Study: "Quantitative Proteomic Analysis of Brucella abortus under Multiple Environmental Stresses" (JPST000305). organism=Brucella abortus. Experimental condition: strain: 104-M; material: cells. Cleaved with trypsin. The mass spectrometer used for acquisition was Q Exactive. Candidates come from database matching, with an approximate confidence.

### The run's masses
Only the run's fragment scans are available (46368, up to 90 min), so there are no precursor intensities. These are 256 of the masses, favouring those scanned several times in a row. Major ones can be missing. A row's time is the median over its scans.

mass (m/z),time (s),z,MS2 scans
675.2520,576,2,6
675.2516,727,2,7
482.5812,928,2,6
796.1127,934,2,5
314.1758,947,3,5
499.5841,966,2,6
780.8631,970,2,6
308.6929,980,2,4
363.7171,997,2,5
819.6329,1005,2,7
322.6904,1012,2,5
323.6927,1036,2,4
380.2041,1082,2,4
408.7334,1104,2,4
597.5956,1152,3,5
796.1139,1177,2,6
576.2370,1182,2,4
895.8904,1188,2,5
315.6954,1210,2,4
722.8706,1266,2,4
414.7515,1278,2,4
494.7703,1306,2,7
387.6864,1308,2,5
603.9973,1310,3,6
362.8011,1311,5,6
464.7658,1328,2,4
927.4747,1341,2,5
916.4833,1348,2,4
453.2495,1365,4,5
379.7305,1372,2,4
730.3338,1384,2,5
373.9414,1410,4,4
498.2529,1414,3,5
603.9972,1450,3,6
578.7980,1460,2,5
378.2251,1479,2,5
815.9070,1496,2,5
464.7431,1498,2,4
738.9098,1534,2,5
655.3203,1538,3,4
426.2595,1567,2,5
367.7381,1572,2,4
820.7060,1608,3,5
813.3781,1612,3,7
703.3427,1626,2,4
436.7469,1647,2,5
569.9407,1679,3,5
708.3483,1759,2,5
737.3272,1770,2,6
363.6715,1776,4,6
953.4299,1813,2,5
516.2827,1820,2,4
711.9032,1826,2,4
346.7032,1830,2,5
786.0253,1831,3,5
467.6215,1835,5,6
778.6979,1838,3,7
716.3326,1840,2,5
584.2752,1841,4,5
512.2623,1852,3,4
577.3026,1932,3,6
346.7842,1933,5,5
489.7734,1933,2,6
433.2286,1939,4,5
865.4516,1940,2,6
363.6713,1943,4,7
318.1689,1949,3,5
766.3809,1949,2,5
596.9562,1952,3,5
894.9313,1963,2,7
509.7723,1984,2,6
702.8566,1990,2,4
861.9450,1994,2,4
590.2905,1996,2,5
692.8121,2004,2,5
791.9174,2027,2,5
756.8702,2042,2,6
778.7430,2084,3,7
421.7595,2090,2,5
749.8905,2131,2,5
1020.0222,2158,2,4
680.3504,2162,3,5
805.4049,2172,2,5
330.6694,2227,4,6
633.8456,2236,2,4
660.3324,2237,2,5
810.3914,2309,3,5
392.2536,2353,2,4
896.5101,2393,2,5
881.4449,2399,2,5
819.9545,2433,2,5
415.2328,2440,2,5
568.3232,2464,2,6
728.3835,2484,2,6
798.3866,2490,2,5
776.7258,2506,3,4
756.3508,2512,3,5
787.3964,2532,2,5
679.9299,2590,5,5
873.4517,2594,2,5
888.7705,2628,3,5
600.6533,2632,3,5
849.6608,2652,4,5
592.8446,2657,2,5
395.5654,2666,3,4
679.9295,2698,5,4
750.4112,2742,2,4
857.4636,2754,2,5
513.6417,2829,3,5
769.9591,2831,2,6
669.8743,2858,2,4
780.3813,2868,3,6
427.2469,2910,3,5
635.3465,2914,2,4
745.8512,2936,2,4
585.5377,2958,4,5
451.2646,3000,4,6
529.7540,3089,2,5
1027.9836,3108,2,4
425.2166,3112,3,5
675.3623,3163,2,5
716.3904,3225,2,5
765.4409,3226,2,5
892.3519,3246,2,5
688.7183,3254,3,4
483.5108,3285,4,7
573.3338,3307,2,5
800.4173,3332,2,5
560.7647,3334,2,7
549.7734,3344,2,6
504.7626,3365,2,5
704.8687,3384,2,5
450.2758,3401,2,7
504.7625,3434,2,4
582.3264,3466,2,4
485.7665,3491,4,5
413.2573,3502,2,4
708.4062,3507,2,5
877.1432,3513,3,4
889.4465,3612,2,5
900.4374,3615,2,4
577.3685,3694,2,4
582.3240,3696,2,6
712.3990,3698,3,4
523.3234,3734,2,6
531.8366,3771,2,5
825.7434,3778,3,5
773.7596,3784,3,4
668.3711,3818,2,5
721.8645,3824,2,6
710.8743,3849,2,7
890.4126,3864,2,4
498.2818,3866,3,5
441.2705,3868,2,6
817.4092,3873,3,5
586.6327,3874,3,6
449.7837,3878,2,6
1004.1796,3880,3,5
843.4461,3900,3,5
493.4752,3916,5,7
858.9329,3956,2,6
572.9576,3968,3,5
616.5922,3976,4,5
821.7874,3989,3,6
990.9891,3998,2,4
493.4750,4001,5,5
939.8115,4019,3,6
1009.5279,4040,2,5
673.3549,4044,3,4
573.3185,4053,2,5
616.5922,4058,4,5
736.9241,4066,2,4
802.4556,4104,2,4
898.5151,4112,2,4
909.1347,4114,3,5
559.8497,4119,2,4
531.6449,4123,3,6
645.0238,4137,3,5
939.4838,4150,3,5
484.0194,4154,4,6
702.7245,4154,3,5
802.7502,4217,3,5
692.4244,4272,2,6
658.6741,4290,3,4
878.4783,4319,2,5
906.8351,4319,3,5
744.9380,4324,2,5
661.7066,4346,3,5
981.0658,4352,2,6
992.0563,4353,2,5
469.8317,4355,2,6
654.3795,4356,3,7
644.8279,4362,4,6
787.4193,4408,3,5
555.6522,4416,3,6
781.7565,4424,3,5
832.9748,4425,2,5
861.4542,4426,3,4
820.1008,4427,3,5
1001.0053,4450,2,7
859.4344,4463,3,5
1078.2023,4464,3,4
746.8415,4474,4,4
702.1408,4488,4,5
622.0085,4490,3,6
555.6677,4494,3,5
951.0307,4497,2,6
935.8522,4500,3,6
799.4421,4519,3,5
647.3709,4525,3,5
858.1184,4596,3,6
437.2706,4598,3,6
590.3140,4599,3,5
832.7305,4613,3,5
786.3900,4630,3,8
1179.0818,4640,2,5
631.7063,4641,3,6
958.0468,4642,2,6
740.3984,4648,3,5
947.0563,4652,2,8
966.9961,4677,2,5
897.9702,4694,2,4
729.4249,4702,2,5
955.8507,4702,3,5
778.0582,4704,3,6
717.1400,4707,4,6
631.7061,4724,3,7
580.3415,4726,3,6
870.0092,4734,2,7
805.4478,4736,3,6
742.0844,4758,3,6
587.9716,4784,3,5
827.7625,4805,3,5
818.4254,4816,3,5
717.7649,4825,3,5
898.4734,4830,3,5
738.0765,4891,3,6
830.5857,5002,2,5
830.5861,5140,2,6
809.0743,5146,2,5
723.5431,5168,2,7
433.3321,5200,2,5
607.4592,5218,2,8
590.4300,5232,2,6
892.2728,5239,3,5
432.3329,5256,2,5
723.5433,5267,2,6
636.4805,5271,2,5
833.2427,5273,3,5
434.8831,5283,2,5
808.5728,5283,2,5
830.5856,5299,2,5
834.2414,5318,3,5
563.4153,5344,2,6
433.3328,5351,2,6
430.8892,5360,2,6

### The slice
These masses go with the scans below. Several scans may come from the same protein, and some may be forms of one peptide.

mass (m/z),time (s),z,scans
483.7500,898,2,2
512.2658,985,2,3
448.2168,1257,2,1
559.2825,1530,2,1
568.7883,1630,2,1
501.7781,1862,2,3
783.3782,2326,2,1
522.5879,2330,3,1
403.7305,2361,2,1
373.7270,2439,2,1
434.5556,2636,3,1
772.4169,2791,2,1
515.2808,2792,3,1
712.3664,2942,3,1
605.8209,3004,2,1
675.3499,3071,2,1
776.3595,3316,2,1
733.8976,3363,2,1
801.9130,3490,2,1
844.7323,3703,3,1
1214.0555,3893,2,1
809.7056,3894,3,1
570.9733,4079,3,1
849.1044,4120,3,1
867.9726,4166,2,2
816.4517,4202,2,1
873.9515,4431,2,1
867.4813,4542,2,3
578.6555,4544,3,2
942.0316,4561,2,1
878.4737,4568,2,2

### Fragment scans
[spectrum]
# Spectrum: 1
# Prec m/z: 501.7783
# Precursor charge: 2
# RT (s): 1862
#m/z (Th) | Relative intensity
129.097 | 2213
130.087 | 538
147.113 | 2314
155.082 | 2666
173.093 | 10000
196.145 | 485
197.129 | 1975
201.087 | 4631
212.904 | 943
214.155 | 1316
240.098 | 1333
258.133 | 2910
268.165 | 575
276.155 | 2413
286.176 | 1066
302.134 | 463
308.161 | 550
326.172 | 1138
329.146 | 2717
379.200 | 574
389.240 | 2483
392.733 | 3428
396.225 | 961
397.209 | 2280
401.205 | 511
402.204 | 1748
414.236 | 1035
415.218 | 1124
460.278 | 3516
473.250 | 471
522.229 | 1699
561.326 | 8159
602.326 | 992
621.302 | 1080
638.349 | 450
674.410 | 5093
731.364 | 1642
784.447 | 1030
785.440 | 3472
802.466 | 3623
Match: AEQITALEK 0.99
Source protein: Protein translocase subunit SecA (secA, Q57AV4)
Interpreted peaks: y1-NH3+ = 130.087, y1+ = 147.113, a2+ = 173.093, b2+ = 201.087, internal ITA-H2O = 268.165, y2+ = 276.155, internal ITA = 286.176, b3+ = 329.146, y3+ = 389.240, y7-H2O++ = 392.733, internal QITA = 414.236, internal TALE = 415.218, y4+ = 460.278, y5+ = 561.326, y6+ = 674.410, y7-NH3+ = 785.440, y7+ = 802.466

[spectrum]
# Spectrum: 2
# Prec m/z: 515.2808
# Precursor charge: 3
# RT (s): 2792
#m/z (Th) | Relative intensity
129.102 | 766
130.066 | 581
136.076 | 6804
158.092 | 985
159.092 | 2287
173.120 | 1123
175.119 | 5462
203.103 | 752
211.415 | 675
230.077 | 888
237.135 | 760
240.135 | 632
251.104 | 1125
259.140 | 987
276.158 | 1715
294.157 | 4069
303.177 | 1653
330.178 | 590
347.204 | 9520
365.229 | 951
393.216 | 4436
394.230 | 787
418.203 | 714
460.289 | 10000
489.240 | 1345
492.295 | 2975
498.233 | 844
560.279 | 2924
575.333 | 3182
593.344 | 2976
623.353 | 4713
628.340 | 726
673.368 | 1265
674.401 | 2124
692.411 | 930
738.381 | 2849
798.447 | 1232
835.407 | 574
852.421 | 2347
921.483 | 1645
Match: GVHVVTVNDYLATR 0.99
Source protein: Protein translocase subunit SecA (secA, Q57AV4)
Interpreted peaks: a2+ = 129.102, imm. Y = 136.076, y1-NH3+ = 158.092, y1+ = 175.119, internal ND = 230.077, internal VH = 237.135, y2-NH3+ = 259.140, b3+ = 294.157, y5-H2O++ = 303.177, y3-NH3+ = 330.178, y3+ = 347.204, y7-NH3++ = 418.203, y4+ = 460.289, b5+ = 492.295, b6-H2O+ = 575.333, b6+ = 593.344, y5+ = 623.353, b7-H2O+ = 674.401, b7+ = 692.411, y6+ = 738.381, y7+ = 852.421, b9+ = 921.483

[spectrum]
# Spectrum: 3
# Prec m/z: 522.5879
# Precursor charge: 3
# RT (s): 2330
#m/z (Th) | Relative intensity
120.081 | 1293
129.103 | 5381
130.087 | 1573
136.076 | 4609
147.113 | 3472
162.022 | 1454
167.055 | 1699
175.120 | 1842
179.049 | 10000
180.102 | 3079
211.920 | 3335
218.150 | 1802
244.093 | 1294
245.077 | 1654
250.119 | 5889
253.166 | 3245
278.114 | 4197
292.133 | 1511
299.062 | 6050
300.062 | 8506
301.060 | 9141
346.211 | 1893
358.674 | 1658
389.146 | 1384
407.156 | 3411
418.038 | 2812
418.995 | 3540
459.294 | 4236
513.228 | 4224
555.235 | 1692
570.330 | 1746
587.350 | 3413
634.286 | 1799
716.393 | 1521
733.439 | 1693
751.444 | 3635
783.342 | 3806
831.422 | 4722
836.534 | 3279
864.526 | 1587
Match: NYENLTDEQLQAK 0.99
Source protein: Protein translocase subunit SecA (secA, Q57AV4)
Interpreted peaks: y1-H2O+ = 129.103, y1-NH3+ = 130.087, imm. Y = 136.076, y1+ = 147.113, y2+ = 218.150, a2+ = 250.119, b2+ = 278.114, y3+ = 346.211, b3-H2O+ = 389.146, b3+ = 407.156, y4+ = 459.294, y5-NH3+ = 570.330, y5+ = 587.350, b5+ = 634.286, y6+ = 716.393, y7+ = 831.422

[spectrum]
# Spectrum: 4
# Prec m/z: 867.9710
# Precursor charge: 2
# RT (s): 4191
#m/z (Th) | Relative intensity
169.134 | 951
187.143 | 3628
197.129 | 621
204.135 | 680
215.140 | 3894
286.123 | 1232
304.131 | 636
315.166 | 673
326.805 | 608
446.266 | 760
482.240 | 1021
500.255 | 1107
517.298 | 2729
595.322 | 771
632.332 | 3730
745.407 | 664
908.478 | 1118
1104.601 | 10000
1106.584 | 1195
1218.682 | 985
Match: TLMATLPVYLN(deam)ALEGK 0.99
Source protein: Protein translocase subunit SecA (secA, Q57AV4)
Interpreted peaks: a2+ = 187.143, b2-H2O+ = 197.129, y2+ = 204.135, b2+ = 215.140, y3-H2O+ = 315.166, y4+ = 446.266, b5-H2O+ = 500.255, y5+ = 517.298, y6+ = 632.332, y7+ = 745.407, y8+ = 908.478, y10+ = 1104.601

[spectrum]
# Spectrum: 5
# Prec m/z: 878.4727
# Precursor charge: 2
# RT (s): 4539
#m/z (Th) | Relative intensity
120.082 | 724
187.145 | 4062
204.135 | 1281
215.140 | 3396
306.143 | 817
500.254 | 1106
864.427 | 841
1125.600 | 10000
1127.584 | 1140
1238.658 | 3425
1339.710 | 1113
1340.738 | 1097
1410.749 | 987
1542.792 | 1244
Match: TLMATLPVYLNALEGK and a sodium ion in place of a proton (+21.982 Da), position not fixed by the fragments 0.40
Source protein: Protein translocase subunit SecA (secA, Q57AV4), if the peptide is right
Interpreted peaks: a2+ = 187.145, y2+ = 204.135, b2+ = 215.140, b5-H2O+ = 500.254, y10+ = 1125.600, y11+ = 1238.658, y12+ = 1339.710, y13+ = 1410.749

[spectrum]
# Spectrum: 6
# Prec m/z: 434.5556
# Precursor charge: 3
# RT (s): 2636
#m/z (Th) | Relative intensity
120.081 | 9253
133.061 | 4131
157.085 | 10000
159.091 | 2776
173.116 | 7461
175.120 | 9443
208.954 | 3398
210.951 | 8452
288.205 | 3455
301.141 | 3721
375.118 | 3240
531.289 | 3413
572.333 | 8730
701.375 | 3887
Match: AAEESLEFHLR 0.90
Source protein: Penicillin-binding protein (BruAb1_0604, Q57EF2)
Interpreted peaks: imm. F = 120.081, y1+ = 175.120, y2+ = 288.205, y4+ = 572.333, y5+ = 701.375

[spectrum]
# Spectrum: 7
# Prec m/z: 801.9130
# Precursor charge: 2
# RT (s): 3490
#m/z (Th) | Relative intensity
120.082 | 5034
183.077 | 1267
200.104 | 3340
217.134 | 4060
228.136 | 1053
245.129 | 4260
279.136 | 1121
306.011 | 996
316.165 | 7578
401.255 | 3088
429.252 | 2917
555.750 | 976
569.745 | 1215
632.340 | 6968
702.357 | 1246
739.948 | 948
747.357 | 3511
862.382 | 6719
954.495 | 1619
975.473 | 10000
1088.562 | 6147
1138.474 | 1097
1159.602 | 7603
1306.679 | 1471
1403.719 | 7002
Match: AQPFAIIDDGTIEGR 0.99
Source protein: Branched-chain amino acid ABC transporter, periplasmic amino acid-binding protein, hypothetical (BruAb1_1294, Q57CK5)
Interpreted peaks: imm. F = 120.082, b2-NH3+ = 183.077, b2+ = 200.104, internal PF-CO = 217.134, internal PF = 245.129, internal PFA = 316.165, internal PFAI = 429.252, y6+ = 632.340, y13++ = 702.357, y7+ = 747.357, y8+ = 862.382, y9+ = 975.473, y10+ = 1088.562, y11+ = 1159.602, y12+ = 1306.679, y13+ = 1403.719

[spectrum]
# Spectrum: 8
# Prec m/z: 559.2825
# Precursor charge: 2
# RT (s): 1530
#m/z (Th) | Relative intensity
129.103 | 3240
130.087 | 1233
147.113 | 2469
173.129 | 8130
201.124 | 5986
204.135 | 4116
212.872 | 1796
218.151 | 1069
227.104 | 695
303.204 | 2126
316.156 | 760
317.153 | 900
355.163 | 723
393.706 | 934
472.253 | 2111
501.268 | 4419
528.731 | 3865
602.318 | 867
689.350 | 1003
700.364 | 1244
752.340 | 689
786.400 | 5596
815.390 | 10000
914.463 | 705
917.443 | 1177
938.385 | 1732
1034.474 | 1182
Match: TVMPSTPADAK 0.99
Source protein: 3-methyl-2-oxobutanoate dehydrogenase (2-methylpropanoyl-transferring) (BruAb2_0699, Q577S8)
Interpreted peaks: y1-H2O+ = 129.103, y1-NH3+ = 130.087, y1+ = 147.113, a2+ = 173.129, b2+ = 201.124, y2+ = 218.151, y3-NH3+ = 316.156, internal PADA = 355.163, y8++ = 393.706, y5+ = 501.268, y6+ = 602.318, y7+ = 689.350, y8+ = 786.400, y9+ = 917.443

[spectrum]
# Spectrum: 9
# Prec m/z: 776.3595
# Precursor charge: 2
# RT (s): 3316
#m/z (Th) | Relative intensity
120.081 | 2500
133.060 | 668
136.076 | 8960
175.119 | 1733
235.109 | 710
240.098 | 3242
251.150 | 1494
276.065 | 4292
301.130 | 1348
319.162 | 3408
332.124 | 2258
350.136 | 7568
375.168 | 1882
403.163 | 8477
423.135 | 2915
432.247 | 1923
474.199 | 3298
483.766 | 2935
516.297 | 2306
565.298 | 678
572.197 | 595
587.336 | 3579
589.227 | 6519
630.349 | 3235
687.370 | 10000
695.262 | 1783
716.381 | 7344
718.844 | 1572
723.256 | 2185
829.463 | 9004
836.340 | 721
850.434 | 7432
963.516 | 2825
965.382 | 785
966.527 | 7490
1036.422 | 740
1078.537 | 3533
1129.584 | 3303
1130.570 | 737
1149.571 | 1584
Match: DC(cam)FYHLEAPIMR 0.99
Source protein: 3-methyl-2-oxobutanoate dehydrogenase (2-methylpropanoyl-transferring) (BruAb2_0699, Q577S8)
Interpreted peaks: imm. F = 120.081, imm. Y = 136.076, y1+ = 175.119, internal HL = 251.150, b2+ = 276.065, internal YH = 301.130, b3+ = 423.135, y8++ = 483.766, y4+ = 516.297, y9++ = 565.298, y5+ = 587.336, a5+ = 695.262, y6+ = 716.381, y11++ = 718.844, b5+ = 723.256, y7+ = 829.463, b6+ = 836.340, b7+ = 965.382, y8+ = 966.527, b8+ = 1036.422, y9+ = 1129.584

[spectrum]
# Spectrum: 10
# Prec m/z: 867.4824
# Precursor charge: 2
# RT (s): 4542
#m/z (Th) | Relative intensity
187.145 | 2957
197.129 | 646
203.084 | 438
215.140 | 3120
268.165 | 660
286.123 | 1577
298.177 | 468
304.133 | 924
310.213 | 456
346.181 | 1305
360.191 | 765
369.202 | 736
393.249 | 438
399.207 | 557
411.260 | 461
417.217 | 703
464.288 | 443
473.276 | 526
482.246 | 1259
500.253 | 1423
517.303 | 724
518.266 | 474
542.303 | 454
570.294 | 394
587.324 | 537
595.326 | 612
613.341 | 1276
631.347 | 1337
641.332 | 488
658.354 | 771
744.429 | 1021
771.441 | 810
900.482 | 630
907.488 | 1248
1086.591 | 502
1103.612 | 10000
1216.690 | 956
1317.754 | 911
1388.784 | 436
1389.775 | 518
Compared with scan 4, the neutral mass is about 0.98 Da lighter. Recurring here: scan 4's b2+ and y5+. Shifted by that mass: that scan's y7+ to 744.429, y8+ to 907.488.
Match: TLMATLPVYLNALEGK 0.99
Source protein: Protein translocase subunit SecA (secA, Q57AV4)
Interpreted peaks: a2+ = 187.145, b2-H2O+ = 197.129, internal MA = 203.084, b2+ = 215.140, internal MAT-H2O = 286.123, internal MAT = 304.133, internal LPV = 310.213, b3+ = 346.181, internal PVY = 360.191, b4-H2O+ = 399.207, internal TLPV = 411.260, b4+ = 417.217, internal LPVY = 473.276, b5-H2O+ = 500.253, y5+ = 517.303, b5+ = 518.266, internal PVYLN = 587.324, b6-H2O+ = 613.341, b6+ = 631.347, internal PVYLNA = 658.354, y7+ = 744.429, y8+ = 907.488, y10-NH3+ = 1086.591, b10+ = 1103.612, y11+ = 1216.690, y12+ = 1317.754, y13+ = 1388.784

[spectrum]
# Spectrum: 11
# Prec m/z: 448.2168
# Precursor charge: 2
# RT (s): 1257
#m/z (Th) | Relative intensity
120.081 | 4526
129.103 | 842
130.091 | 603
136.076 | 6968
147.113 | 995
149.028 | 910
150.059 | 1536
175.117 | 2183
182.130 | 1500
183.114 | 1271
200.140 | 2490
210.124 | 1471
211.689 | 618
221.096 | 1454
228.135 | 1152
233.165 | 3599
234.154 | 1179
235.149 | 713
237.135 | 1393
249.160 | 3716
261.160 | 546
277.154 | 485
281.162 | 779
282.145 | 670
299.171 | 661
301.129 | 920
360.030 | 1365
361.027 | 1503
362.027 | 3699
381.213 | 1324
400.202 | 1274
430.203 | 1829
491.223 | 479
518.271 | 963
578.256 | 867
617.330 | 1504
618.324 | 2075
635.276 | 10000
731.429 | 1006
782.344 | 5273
Match: IFGSSNDR 0.85
Source protein: Protein translocase subunit SecA (secA, Q57AV4)
Interpreted peaks: imm. F = 120.081, y1+ = 175.117, a2+ = 233.165, b2+ = 261.160, y4+ = 491.223, y5+ = 578.256, y6+ = 635.276, y7+ = 782.344

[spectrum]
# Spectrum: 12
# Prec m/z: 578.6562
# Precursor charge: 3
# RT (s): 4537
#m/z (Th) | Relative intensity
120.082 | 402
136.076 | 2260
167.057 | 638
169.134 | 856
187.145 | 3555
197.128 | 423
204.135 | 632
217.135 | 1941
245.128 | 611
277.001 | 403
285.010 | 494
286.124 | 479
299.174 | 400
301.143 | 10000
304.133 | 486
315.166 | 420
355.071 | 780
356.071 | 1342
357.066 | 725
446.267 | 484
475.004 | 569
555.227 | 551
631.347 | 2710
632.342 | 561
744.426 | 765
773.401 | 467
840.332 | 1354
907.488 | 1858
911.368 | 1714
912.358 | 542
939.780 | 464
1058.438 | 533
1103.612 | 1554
The same neutral mass as scan 10, in a different charge state and at about the same time. Recurring here: that scan's b6+, b10+, y7+ and y8+.
Match: TLMATLPVYLNALEGK 0.90
Source protein: Protein translocase subunit SecA (secA, Q57AV4)
Interpreted peaks: imm. Y = 136.076, a2+ = 187.145, b2-H2O+ = 197.128, y2+ = 204.135, internal MAT-H2O = 286.124, internal LNA = 299.174, internal MAT = 304.133, y3-H2O+ = 315.166, y4+ = 446.267, b6+ = 631.347, y7+ = 744.426, y8+ = 907.488, b10+ = 1103.612

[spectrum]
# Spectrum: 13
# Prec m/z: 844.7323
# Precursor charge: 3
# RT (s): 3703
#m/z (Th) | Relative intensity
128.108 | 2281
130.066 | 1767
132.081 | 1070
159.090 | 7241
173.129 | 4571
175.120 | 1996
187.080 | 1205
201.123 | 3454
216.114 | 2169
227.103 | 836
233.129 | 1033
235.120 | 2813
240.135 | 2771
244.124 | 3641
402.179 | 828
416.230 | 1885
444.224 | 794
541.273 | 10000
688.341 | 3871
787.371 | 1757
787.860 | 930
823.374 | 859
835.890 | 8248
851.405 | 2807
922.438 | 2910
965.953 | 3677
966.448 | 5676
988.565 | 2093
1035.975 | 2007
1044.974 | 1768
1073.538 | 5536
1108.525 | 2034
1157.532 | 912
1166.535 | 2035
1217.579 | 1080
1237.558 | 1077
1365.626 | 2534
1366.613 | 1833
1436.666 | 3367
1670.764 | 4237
Match: VTGWGTPYPHAQEWAYFPGPDR 0.99
Source protein: 3-methyl-2-oxobutanoate dehydrogenase (2-methylpropanoyl-transferring) (BruAb2_0699, Q577S8)
Interpreted peaks: imm. W = 159.090, a2+ = 173.129, y1+ = 175.120, b2+ = 201.123, internal PH = 235.120, b3-H2O+ = 240.135, internal TGWG = 402.179, a4+ = 416.230, b4+ = 444.224, y5+ = 541.273, y6+ = 688.341, y13++ = 787.371, y14++ = 835.890, y7+ = 851.405, y8+ = 922.438, y16++ = 965.953, y16++ M+1 = 966.448, b18-H2O++ = 1035.975, b18++ = 1044.974, y9+ = 1108.525, y20-H2O++ = 1157.532, y20++ = 1166.535, y10+ = 1237.558, y11+ = 1365.626, y12+ = 1436.666, y14+ = 1670.764

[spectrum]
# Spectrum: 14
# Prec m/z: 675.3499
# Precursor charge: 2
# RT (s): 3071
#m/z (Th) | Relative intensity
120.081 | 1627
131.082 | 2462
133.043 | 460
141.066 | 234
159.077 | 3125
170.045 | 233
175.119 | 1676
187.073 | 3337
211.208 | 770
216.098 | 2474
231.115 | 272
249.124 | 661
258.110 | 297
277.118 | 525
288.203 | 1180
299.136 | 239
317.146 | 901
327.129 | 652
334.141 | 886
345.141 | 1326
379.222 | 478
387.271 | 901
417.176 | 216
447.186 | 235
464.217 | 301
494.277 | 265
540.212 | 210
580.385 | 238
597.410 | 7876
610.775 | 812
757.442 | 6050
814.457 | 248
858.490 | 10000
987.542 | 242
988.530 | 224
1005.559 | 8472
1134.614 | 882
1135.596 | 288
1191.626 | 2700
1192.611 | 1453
Match: SAGEFTC(cam)PIVIR 0.99
Source protein: 3-methyl-2-oxobutanoate dehydrogenase (2-methylpropanoyl-transferring) (BruAb2_0699, Q577S8)
Interpreted peaks: imm. F = 120.081, a2+ = 131.082, imm. C(cam) = 133.043, b2-H2O+ = 141.066, b2+ = 159.077, y1+ = 175.119, internal GE = 187.073, b3+ = 216.098, internal FT-H2O = 231.115, internal FT = 249.124, internal AGE = 258.110, internal EF = 277.118, y2+ = 288.203, a4+ = 317.146, b4-H2O+ = 327.129, internal GEF = 334.141, b4+ = 345.141, y6++ = 379.222, y3+ = 387.271, y8-H2O++ = 494.277, y5-NH3+ = 580.385, y5+ = 597.410, y6+ = 757.442, y7+ = 858.490, y8-H2O+ = 987.542, y8-NH3+ = 988.530, y8+ = 1005.559, y10+ = 1191.626

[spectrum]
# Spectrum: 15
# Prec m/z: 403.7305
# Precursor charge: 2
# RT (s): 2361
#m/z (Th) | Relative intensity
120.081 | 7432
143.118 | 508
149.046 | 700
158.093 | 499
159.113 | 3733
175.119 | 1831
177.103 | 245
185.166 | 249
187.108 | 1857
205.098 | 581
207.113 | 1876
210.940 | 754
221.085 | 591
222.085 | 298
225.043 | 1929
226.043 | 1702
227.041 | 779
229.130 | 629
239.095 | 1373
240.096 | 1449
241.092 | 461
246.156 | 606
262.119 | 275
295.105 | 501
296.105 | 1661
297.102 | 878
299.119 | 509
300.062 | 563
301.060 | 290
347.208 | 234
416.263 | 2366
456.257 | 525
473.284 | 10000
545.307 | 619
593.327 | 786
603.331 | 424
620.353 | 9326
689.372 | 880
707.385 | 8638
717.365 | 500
Match: VSFGGLAR 0.99
Source protein: Protein translocase subunit SecA (secA, Q57AV4)
Interpreted peaks: imm. F = 120.081, y1-NH3+ = 158.093, a2+ = 159.113, y1+ = 175.119, internal FG-CO = 177.103, b2+ = 187.108, internal FG = 205.098, y2-NH3+ = 229.130, y2+ = 246.156, internal FGG = 262.119, y4+ = 416.263, y5-NH3+ = 456.257, y5+ = 473.284, y6-NH3+ = 603.331, y6+ = 620.353, y7-H2O+ = 689.372, y7+ = 707.385

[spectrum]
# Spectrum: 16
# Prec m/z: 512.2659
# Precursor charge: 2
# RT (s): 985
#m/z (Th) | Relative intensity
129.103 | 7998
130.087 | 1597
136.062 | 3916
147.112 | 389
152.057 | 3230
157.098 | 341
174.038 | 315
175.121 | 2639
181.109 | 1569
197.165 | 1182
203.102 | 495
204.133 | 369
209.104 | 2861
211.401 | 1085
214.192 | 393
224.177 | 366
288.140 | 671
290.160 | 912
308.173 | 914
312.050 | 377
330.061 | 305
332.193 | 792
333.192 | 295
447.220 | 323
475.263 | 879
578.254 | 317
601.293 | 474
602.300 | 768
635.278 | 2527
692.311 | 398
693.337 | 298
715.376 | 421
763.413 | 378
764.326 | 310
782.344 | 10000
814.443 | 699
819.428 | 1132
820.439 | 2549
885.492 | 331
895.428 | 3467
Against scan 11, the neutral mass is about 128.10 Da heavier. Recurring here: that scan's y1+, y5+, y6+ and y7+.
Match: KIFGSSNDR 0.99
Source protein: Protein translocase subunit SecA (secA, Q57AV4)
Interpreted peaks: y1+ = 175.121, a2+ = 214.192, b2-H2O+ = 224.177, y5+ = 578.254, y6+ = 635.278, y7+ = 782.344, y8+ = 895.428

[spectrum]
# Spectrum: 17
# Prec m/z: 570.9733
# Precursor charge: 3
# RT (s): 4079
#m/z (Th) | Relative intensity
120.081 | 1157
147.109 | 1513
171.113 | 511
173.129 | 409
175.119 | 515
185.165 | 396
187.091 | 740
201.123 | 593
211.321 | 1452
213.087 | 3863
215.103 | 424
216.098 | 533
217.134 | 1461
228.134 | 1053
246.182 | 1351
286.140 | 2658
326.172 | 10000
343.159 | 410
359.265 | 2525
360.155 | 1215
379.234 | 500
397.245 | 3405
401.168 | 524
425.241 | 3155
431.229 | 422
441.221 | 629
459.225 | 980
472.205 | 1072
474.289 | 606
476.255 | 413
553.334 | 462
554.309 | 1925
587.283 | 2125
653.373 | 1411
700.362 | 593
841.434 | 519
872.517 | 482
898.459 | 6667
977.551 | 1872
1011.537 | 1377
Match: PFDVQLIGGMVLHER 0.98
Source protein: Protein translocase subunit SecA (secA, Q57AV4)
Interpreted peaks: imm. F = 120.081, y1+ = 175.119, a2+ = 217.134, internal IGG = 228.134, internal DVQ = 343.159, b3+ = 360.155, a4+ = 431.229, y3+ = 441.221, b4+ = 459.225, y4+ = 554.309, b5+ = 587.283, y5+ = 653.373, b6+ = 700.362, y7+ = 841.434, y8+ = 898.459, y9+ = 1011.537

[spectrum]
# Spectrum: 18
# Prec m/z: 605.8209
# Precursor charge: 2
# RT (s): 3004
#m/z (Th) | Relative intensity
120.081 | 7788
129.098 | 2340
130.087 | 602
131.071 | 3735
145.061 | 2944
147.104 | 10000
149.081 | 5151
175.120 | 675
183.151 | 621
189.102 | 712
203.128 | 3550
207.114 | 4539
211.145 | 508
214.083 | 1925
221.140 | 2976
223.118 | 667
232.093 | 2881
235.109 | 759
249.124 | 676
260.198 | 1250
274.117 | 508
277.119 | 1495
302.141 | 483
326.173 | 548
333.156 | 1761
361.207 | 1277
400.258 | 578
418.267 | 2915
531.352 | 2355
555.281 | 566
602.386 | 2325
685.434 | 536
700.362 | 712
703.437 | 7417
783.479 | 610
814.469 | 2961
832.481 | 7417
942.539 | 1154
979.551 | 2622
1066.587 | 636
Match: SGSFETALGTIK 0.99
Source protein: Branched-chain amino acid ABC transporter, periplasmic amino acid-binding protein, hypothetical (BruAb1_1294, Q57CK5)
Interpreted peaks: imm. F = 120.081, y1-NH3+ = 130.087, b2+ = 145.061, internal SF-CO = 207.114, b3-H2O+ = 214.083, b3+ = 232.093, internal SF = 235.109, internal FE-CO = 249.124, y2+ = 260.198, internal FE = 277.119, y4-H2O+ = 400.258, y4+ = 418.267, y5+ = 531.352, y6+ = 602.386, y7-H2O+ = 685.434, y7+ = 703.437, y8-H2O+ = 814.469, y8+ = 832.481, y9+ = 979.551, y10+ = 1066.587

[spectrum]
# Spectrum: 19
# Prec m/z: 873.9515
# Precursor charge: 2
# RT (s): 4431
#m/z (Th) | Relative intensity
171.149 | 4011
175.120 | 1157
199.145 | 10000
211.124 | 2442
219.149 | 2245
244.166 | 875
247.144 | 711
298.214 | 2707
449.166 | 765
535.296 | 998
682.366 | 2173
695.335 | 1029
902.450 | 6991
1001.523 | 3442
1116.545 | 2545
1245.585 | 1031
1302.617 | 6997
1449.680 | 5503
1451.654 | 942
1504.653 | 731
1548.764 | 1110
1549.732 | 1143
Match: VVVFGEDVGYFGGVFR 0.99
Source protein: 3-methyl-2-oxobutanoate dehydrogenase (2-methylpropanoyl-transferring) (BruAb2_0699, Q577S8)
Interpreted peaks: a2+ = 171.149, y1+ = 175.120, b2+ = 199.145, internal VF-CO = 219.149, internal VF = 247.144, b3+ = 298.214, internal FGED = 449.166, y5+ = 535.296, y6+ = 682.366, b9+ = 902.450, y9+ = 1001.523, y10+ = 1116.545, y11+ = 1245.585, y12+ = 1302.617, y13+ = 1449.680, y14+ = 1548.764

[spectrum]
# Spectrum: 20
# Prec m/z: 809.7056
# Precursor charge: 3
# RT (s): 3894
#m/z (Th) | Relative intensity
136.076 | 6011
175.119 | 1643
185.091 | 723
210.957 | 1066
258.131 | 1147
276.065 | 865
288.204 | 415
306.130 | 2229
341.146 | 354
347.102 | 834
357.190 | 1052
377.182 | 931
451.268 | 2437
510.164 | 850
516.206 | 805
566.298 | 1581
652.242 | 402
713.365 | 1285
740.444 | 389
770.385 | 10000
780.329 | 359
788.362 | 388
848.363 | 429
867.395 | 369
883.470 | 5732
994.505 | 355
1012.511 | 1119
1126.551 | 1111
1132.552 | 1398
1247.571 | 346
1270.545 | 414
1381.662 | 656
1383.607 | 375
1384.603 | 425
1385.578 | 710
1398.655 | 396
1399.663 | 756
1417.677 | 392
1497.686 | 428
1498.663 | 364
Match: AAYAC(cam)DITYGTNNELGFDYLR 0.99
Source protein: Protein translocase subunit SecA (secA, Q57AV4)
Interpreted peaks: imm. Y = 136.076, y1+ = 175.119, internal C(cam)D = 276.065, y2+ = 288.204, internal AC(cam)D = 347.102, y5++ = 357.190, b4+ = 377.182, y3+ = 451.268, internal YAC(cam)D = 510.164, y4+ = 566.298, b6+ = 652.242, y5+ = 713.365, y6+ = 770.385, b8-H2O+ = 848.363, y7+ = 883.470, y8-H2O+ = 994.505, y8+ = 1012.511, y9+ = 1126.551, y12+ = 1398.655

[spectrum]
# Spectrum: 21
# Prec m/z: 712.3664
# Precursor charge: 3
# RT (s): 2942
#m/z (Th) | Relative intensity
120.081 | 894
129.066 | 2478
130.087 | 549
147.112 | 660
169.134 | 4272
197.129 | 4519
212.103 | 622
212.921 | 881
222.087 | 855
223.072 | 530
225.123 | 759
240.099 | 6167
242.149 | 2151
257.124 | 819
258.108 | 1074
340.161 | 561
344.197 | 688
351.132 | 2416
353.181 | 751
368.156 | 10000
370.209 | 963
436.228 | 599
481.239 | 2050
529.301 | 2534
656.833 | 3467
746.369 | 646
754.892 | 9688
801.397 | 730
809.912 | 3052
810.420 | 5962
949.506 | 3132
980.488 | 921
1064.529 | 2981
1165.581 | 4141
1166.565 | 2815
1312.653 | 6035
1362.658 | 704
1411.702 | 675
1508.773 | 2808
Match: EQQLQPVFTDTYRPGLDK 0.99
Source protein: Branched-chain amino acid ABC transporter, periplasmic amino acid-binding protein, hypothetical (BruAb1_1294, Q57CK5)
Interpreted peaks: imm. F = 120.081, y1-NH3+ = 130.087, y1+ = 147.112, internal PV-CO = 169.134, internal PV = 197.129, b2-H2O+ = 240.099, internal QL = 242.149, internal QQ = 257.124, b2+ = 258.108, internal PVF = 344.197, b3-H2O+ = 368.156, internal QQL = 370.209, b4-H2O+ = 481.239, y5+ = 529.301, y11++ = 656.833, y13-NH3++ = 746.369, y13++ = 754.892, y14-H2O++ = 809.912, y14-NH3++ = 810.420, y8+ = 949.506, y9+ = 1064.529, y10+ = 1165.581, y11+ = 1312.653, y12+ = 1411.702, y13+ = 1508.773

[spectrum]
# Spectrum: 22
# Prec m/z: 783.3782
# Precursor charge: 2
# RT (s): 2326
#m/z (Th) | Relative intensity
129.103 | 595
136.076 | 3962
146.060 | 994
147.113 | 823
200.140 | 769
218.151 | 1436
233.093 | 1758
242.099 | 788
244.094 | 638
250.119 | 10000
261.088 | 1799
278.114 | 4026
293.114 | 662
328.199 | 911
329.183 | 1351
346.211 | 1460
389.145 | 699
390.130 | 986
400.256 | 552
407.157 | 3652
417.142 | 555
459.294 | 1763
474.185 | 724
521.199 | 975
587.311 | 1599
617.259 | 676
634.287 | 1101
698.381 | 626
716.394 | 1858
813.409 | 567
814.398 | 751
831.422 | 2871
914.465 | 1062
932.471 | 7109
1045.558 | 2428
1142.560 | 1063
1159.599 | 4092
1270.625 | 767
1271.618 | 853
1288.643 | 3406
The same neutral mass as scan 3, at another charge and at about the same time. Shared peaks include that scan's b3+, b5+, y1+, y2+, y3+, y4+, y6+ and y7+.
Match: NYENLTDEQLQAK 0.99
Source protein: Protein translocase subunit SecA (secA, Q57AV4)
Interpreted peaks: y1-H2O+ = 129.103, imm. Y = 136.076, y1+ = 147.113, y2-H2O+ = 200.140, y2+ = 218.151, internal EN = 244.094, a2+ = 250.119, b2-NH3+ = 261.088, b2+ = 278.114, internal YE = 293.114, y3-H2O+ = 328.199, y3-NH3+ = 329.183, y3+ = 346.211, b3-H2O+ = 389.145, b3-NH3+ = 390.130, b3+ = 407.157, y4+ = 459.294, internal TDEQ = 474.185, b4+ = 521.199, b5-NH3+ = 617.259, b5+ = 634.287, y6-H2O+ = 698.381, y6+ = 716.394, y7-H2O+ = 813.409, y7-NH3+ = 814.398, y7+ = 831.422, y8-H2O+ = 914.465, y8+ = 932.471, y9+ = 1045.558, y10+ = 1159.599, y11-H2O+ = 1270.625, y11-NH3+ = 1271.618, y11+ = 1288.643

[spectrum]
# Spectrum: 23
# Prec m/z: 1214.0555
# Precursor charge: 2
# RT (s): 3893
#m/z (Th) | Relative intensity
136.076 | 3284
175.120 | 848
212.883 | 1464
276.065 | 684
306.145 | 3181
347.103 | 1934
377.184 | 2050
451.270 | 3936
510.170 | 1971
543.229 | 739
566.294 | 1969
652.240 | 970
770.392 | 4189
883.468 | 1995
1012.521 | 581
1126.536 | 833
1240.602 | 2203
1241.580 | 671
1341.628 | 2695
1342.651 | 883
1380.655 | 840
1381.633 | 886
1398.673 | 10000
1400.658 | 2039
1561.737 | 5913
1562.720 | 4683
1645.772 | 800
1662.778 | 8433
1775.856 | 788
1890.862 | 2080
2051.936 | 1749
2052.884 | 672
Same neutral mass as scan 20, in a different charge state and at about the same time. Recurring here: that scan's y1+, y3+, y4+, y6+, y7+, y8+, y9+ and y12+.
Match: AAYAC(cam)DITYGTNNELGFDYLR 0.99
Source protein: Protein translocase subunit SecA (secA, Q57AV4)
Interpreted peaks: imm. Y = 136.076, y1+ = 175.120, internal C(cam)D = 276.065, b3+ = 306.145, internal AC(cam)D = 347.103, b4+ = 377.184, y3+ = 451.270, internal YAC(cam)D = 510.170, y4+ = 566.294, b6+ = 652.240, y6+ = 770.392, y7+ = 883.468, y8+ = 1012.521, y9+ = 1126.536, y10+ = 1240.602, y11+ = 1341.628, y12-H2O+ = 1380.655, y12-NH3+ = 1381.633, y12+ = 1398.673, y13+ = 1561.737, y14-NH3+ = 1645.772, y14+ = 1662.778, y15+ = 1775.856, y16+ = 1890.862

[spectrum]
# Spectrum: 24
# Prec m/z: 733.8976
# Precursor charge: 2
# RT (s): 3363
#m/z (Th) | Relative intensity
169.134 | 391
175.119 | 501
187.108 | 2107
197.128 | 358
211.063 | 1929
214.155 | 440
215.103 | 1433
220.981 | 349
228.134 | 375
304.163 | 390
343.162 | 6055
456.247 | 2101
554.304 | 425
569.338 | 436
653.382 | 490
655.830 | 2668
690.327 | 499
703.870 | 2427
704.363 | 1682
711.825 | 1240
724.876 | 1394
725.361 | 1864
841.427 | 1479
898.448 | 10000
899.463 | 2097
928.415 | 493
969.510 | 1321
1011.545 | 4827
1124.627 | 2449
Compared with scan 17, the neutral mass is about 244.12 Da lighter. The peaks in common include that scan's y1+, y4+, y5+, y7+, y8+ and y9+. Moved by the same mass: scan 17's b4+ to 215.103 (b2+ here), b5+ to 343.162 (b3+ here), b6+ to 456.247 (b4+ here).
Match: DVQLIGGMVLHER 0.99
Source protein: Protein translocase subunit SecA (secA, Q57AV4)
Interpreted peaks: y1+ = 175.119, a2+ = 187.108, b2+ = 215.103, internal VQ = 228.134, y2+ = 304.163, b3+ = 343.162, b4+ = 456.247, y4+ = 554.304, b5+ = 569.338, y5+ = 653.382, y7+ = 841.427, y8+ = 898.448, y9+ = 1011.545, y10+ = 1124.627

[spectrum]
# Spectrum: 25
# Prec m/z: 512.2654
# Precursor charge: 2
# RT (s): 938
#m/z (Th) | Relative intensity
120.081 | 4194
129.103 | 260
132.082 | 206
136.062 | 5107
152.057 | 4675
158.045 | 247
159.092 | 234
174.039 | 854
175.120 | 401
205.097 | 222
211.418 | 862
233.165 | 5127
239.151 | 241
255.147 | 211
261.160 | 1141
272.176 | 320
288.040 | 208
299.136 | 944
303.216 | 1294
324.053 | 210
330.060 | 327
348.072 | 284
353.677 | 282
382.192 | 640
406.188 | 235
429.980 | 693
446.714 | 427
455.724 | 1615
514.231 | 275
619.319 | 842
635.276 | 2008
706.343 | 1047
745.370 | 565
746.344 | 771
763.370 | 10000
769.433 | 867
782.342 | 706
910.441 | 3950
Match: no reliable match

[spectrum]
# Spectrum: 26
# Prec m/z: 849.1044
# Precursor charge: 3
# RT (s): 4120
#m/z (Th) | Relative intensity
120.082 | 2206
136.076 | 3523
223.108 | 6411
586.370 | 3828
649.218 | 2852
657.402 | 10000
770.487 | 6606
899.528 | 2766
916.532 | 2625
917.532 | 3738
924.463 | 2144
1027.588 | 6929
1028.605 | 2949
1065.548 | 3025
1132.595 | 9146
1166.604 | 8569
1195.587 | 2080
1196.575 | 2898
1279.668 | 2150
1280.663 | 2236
Match: C(cam)IIVHEATLTC(cam)GYGAELAALVQR 0.90
Source protein: 3-methyl-2-oxobutanoate dehydrogenase (2-methylpropanoyl-transferring) (BruAb2_0699, Q577S8)
Interpreted peaks: imm. Y = 136.076, y5+ = 586.370, y6+ = 657.402, y7+ = 770.487, y8+ = 899.528, b8+ = 924.463, y10+ = 1027.588

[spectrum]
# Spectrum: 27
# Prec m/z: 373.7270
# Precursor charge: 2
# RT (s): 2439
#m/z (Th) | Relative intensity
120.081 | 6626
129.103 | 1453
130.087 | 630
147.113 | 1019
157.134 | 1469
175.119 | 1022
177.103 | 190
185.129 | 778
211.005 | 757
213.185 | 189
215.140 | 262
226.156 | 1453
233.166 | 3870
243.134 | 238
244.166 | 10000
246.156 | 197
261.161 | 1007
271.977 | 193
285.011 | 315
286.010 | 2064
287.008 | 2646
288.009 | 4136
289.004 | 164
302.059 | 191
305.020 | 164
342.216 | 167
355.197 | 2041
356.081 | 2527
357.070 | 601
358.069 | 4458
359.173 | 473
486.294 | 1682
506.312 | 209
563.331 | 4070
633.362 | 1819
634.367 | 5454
Match: LTTGLNK 0.50
Source protein: Branched-chain amino acid ABC transporter, periplasmic amino acid-binding protein, hypothetical (BruAb1_1294, Q57CK5), if the peptide is right
Interpreted peaks: y1-H2O+ = 129.103, y1-NH3+ = 130.087, y1+ = 147.113, b2+ = 215.140, y2+ = 261.161, b4-H2O+ = 355.197, b5+ = 486.294, y6+ = 633.362

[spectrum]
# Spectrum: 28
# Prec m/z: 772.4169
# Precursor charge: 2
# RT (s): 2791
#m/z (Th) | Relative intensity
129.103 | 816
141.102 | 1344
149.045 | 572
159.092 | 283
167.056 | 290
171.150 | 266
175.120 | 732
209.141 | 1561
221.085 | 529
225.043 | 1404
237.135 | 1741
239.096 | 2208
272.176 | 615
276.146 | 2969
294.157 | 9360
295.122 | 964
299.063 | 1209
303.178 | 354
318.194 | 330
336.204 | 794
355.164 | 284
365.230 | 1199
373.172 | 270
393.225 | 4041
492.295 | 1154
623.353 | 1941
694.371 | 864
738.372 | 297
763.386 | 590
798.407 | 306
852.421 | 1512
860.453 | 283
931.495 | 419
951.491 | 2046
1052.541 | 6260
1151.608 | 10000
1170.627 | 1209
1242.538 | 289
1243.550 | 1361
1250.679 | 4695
The same neutral mass as scan 2, at another charge and at about the same time. Recurring here: that scan's b3+, b5+, y1+, y5+ and y7+.
Match: GVHVVTVNDYLATR 0.99
Source protein: Protein translocase subunit SecA (secA, Q57AV4)
Interpreted peaks: a2+ = 129.103, y1+ = 175.120, internal VH-CO = 209.141, internal VH = 237.135, b3-H2O+ = 276.146, b3+ = 294.157, internal VHV = 336.204, a4+ = 365.230, b4+ = 393.225, b5+ = 492.295, y5+ = 623.353, y12++ = 694.371, y7+ = 852.421, y8+ = 951.491, y9+ = 1052.541, y10+ = 1151.608, y11+ = 1250.679

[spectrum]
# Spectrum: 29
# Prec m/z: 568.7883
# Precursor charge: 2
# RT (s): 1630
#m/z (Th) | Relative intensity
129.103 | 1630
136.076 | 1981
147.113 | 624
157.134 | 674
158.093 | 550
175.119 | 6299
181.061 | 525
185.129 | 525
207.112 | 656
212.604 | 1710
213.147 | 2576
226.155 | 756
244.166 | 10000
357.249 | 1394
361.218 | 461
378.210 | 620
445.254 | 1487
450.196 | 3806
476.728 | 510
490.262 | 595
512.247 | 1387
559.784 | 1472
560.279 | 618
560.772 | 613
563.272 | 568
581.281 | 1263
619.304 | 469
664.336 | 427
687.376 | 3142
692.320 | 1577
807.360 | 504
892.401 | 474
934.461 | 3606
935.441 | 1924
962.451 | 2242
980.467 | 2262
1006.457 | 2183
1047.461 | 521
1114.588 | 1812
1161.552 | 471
Match: unassigned

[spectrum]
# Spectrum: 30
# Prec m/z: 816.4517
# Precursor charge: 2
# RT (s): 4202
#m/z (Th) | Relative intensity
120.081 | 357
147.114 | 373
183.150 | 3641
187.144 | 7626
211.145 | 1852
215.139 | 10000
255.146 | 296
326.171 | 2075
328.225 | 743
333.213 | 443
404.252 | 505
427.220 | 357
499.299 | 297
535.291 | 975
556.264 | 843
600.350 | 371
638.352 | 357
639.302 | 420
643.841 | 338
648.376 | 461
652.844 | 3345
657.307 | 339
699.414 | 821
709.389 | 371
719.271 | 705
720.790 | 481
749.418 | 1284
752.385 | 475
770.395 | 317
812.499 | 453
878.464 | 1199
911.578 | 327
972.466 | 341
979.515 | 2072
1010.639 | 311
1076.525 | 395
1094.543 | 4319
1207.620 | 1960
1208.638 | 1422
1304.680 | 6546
Match: TLLPLDTETIMASVK 0.99
Source protein: 3-methyl-2-oxobutanoate dehydrogenase (2-methylpropanoyl-transferring) (BruAb2_0699, Q577S8)
Interpreted peaks: y1+ = 147.114, internal LP-CO = 183.150, a2+ = 187.144, internal LP = 211.145, b2+ = 215.139, internal PLD = 326.171, b3+ = 328.225, y3+ = 333.213, y4+ = 404.252, internal PLDT = 427.220, y5+ = 535.291, internal PLDTE = 556.264, y12-H2O++ = 643.841, y6+ = 648.376, y12++ = 652.844, internal PLDTET = 657.307, y13++ = 709.389, y7+ = 749.418, y8+ = 878.464, y9+ = 979.515, y10-H2O+ = 1076.525, y10+ = 1094.543, y11+ = 1207.620, y12+ = 1304.680

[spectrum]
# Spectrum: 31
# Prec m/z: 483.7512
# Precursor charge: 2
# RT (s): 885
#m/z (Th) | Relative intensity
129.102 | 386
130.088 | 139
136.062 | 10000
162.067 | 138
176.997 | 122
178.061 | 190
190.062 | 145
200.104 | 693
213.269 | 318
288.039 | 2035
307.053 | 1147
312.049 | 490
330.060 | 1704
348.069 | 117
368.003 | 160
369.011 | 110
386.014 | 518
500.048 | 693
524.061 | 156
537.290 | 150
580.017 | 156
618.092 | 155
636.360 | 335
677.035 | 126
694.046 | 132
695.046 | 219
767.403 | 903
Match: AQMVQRPH 0.70
Source protein: Protein translocase subunit SecA (secA, Q57AV4), if the peptide is right
Interpreted peaks: b2+ = 200.104, y4+ = 537.290, y5+ = 636.360, y6+ = 767.403

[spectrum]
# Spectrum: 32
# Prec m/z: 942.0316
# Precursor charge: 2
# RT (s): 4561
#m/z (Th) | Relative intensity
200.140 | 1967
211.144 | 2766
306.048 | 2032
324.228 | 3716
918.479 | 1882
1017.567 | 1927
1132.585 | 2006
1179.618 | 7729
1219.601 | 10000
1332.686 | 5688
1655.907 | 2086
Match: NIPIIISDVSELTLAER 0.90
Source protein: Branched-chain amino acid ABC transporter, periplasmic amino acid-binding protein, hypothetical (BruAb1_1294, Q57CK5)
Interpreted peaks: a2+ = 200.140, internal IP = 211.144, y8+ = 918.479, y10+ = 1132.585, y11+ = 1219.601, y12+ = 1332.686, y15+ = 1655.907

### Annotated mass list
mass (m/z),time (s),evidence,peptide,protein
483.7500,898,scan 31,AQMVQRPH (uncertain),"secA, if the peptide is right"
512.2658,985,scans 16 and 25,KIFGSSNDR,secA
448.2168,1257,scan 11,IFGSSNDR,secA
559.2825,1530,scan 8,TVMPSTPADAK,3-methyl-2-oxobutanoate dehydrogenase (2-methylpropanoyl-transferring) (Q577S8)
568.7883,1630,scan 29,unassigned,-
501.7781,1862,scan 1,AEQITALEK,secA
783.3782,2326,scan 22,NYENLTDEQLQAK,secA
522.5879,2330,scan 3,NYENLTDEQLQAK,secA
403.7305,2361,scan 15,VSFGGLAR,secA
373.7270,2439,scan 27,LTTGLNK (only a guess),"Branched-chain amino acid ABC transporter, periplasmic amino acid-binding protein, hypothetical (Q57CK5), if the peptide is right"
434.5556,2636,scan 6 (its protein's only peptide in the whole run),AAEESLEFHLR,Penicillin-binding protein (Q57EF2) (rests on one peptide)
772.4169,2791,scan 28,GVHVVTVNDYLATR,secA
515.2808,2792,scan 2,GVHVVTVNDYLATR,secA
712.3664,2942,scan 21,EQQLQPVFTDTYRPGLDK,"Branched-chain amino acid ABC transporter, periplasmic amino acid-binding protein, hypothetical (Q57CK5)"
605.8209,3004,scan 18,SGSFETALGTIK,"Branched-chain amino acid ABC transporter, periplasmic amino acid-binding protein, hypothetical (Q57CK5)"
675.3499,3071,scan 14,SAGEFTC(cam)PIVIR,3-methyl-2-oxobutanoate dehydrogenase (2-methylpropanoyl-transferring) (Q577S8)
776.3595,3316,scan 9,DC(cam)FYHLEAPIMR,3-methyl-2-oxobutanoate dehydrogenase (2-methylpropanoyl-transferring) (Q577S8)
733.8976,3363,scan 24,DVQLIGGMVLHER,secA
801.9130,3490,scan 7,AQPFAIIDDGTIEGR,"Branched-chain amino acid ABC transporter, periplasmic amino acid-binding protein, hypothetical (Q57CK5)"
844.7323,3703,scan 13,VTGWGTPYPHAQEWAYFPGPDR,3-methyl-2-oxobutanoate dehydrogenase (2-methylpropanoyl-transferring) (Q577S8)
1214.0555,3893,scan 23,AAYAC(cam)DITYGTNNELGFDYLR,secA
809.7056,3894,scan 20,AAYAC(cam)DITYGTNNELGFDYLR,secA
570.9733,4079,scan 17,PFDVQLIGGMVLHER,secA
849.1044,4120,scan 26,C(cam)IIVHEATLTC(cam)GYGAELAALVQR,3-methyl-2-oxobutanoate dehydrogenase (2-methylpropanoyl-transferring) (Q577S8)
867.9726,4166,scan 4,TLMATLPVYLN(deam)ALEGK,secA
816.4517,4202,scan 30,TLLPLDTETIMASVK,3-methyl-2-oxobutanoate dehydrogenase (2-methylpropanoyl-transferring) (Q577S8)
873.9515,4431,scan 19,VVVFGEDVGYFGGVFR,3-methyl-2-oxobutanoate dehydrogenase (2-methylpropanoyl-transferring) (Q577S8)
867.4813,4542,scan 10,TLMATLPVYLNALEGK,secA
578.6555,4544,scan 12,TLMATLPVYLNALEGK,secA
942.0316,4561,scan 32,NIPIIISDVSELTLAER,"Branched-chain amino acid ABC transporter, periplasmic amino acid-binding protein, hypothetical (Q57CK5)"
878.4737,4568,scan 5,TLMATLPVYLNALEGK with a sodium ion in place of a proton (+21.982 Da); the site is not settled (only a guess),"secA, if the peptide is right"

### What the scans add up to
- Scans 1, 2, 3, 4, 10, 11, 12, 15, 16, 17, 20, 22, 23, 24 and 28: 10 peptides of Protein translocase subunit SecA (secA, Q57AV4). These scans cover residues 2-18, 27-48, 85-99, 111-140 and 170-190 of its 906 residues. Scans 5 and 31 may belong here too.
- Scans 7, 18, 21 and 32: 4 peptides of Branched-chain amino acid ABC transporter, periplasmic amino acid-binding protein, hypothetical (BruAb1_1294, Q57CK5). These scans cover residues 112-128, 160-174, 186-203 and 325-336 of its 363 residues. Scan 27 may belong here too.
- Scans 8, 9, 13, 14, 19, 26 and 30: 7 peptides of 3-methyl-2-oxobutanoate dehydrogenase (2-methylpropanoyl-transferring) (BruAb2_0699, Q577S8). These scans cover residues 24-39, 105-116, 145-155, 251-265 and 270-326 of its 337 residues.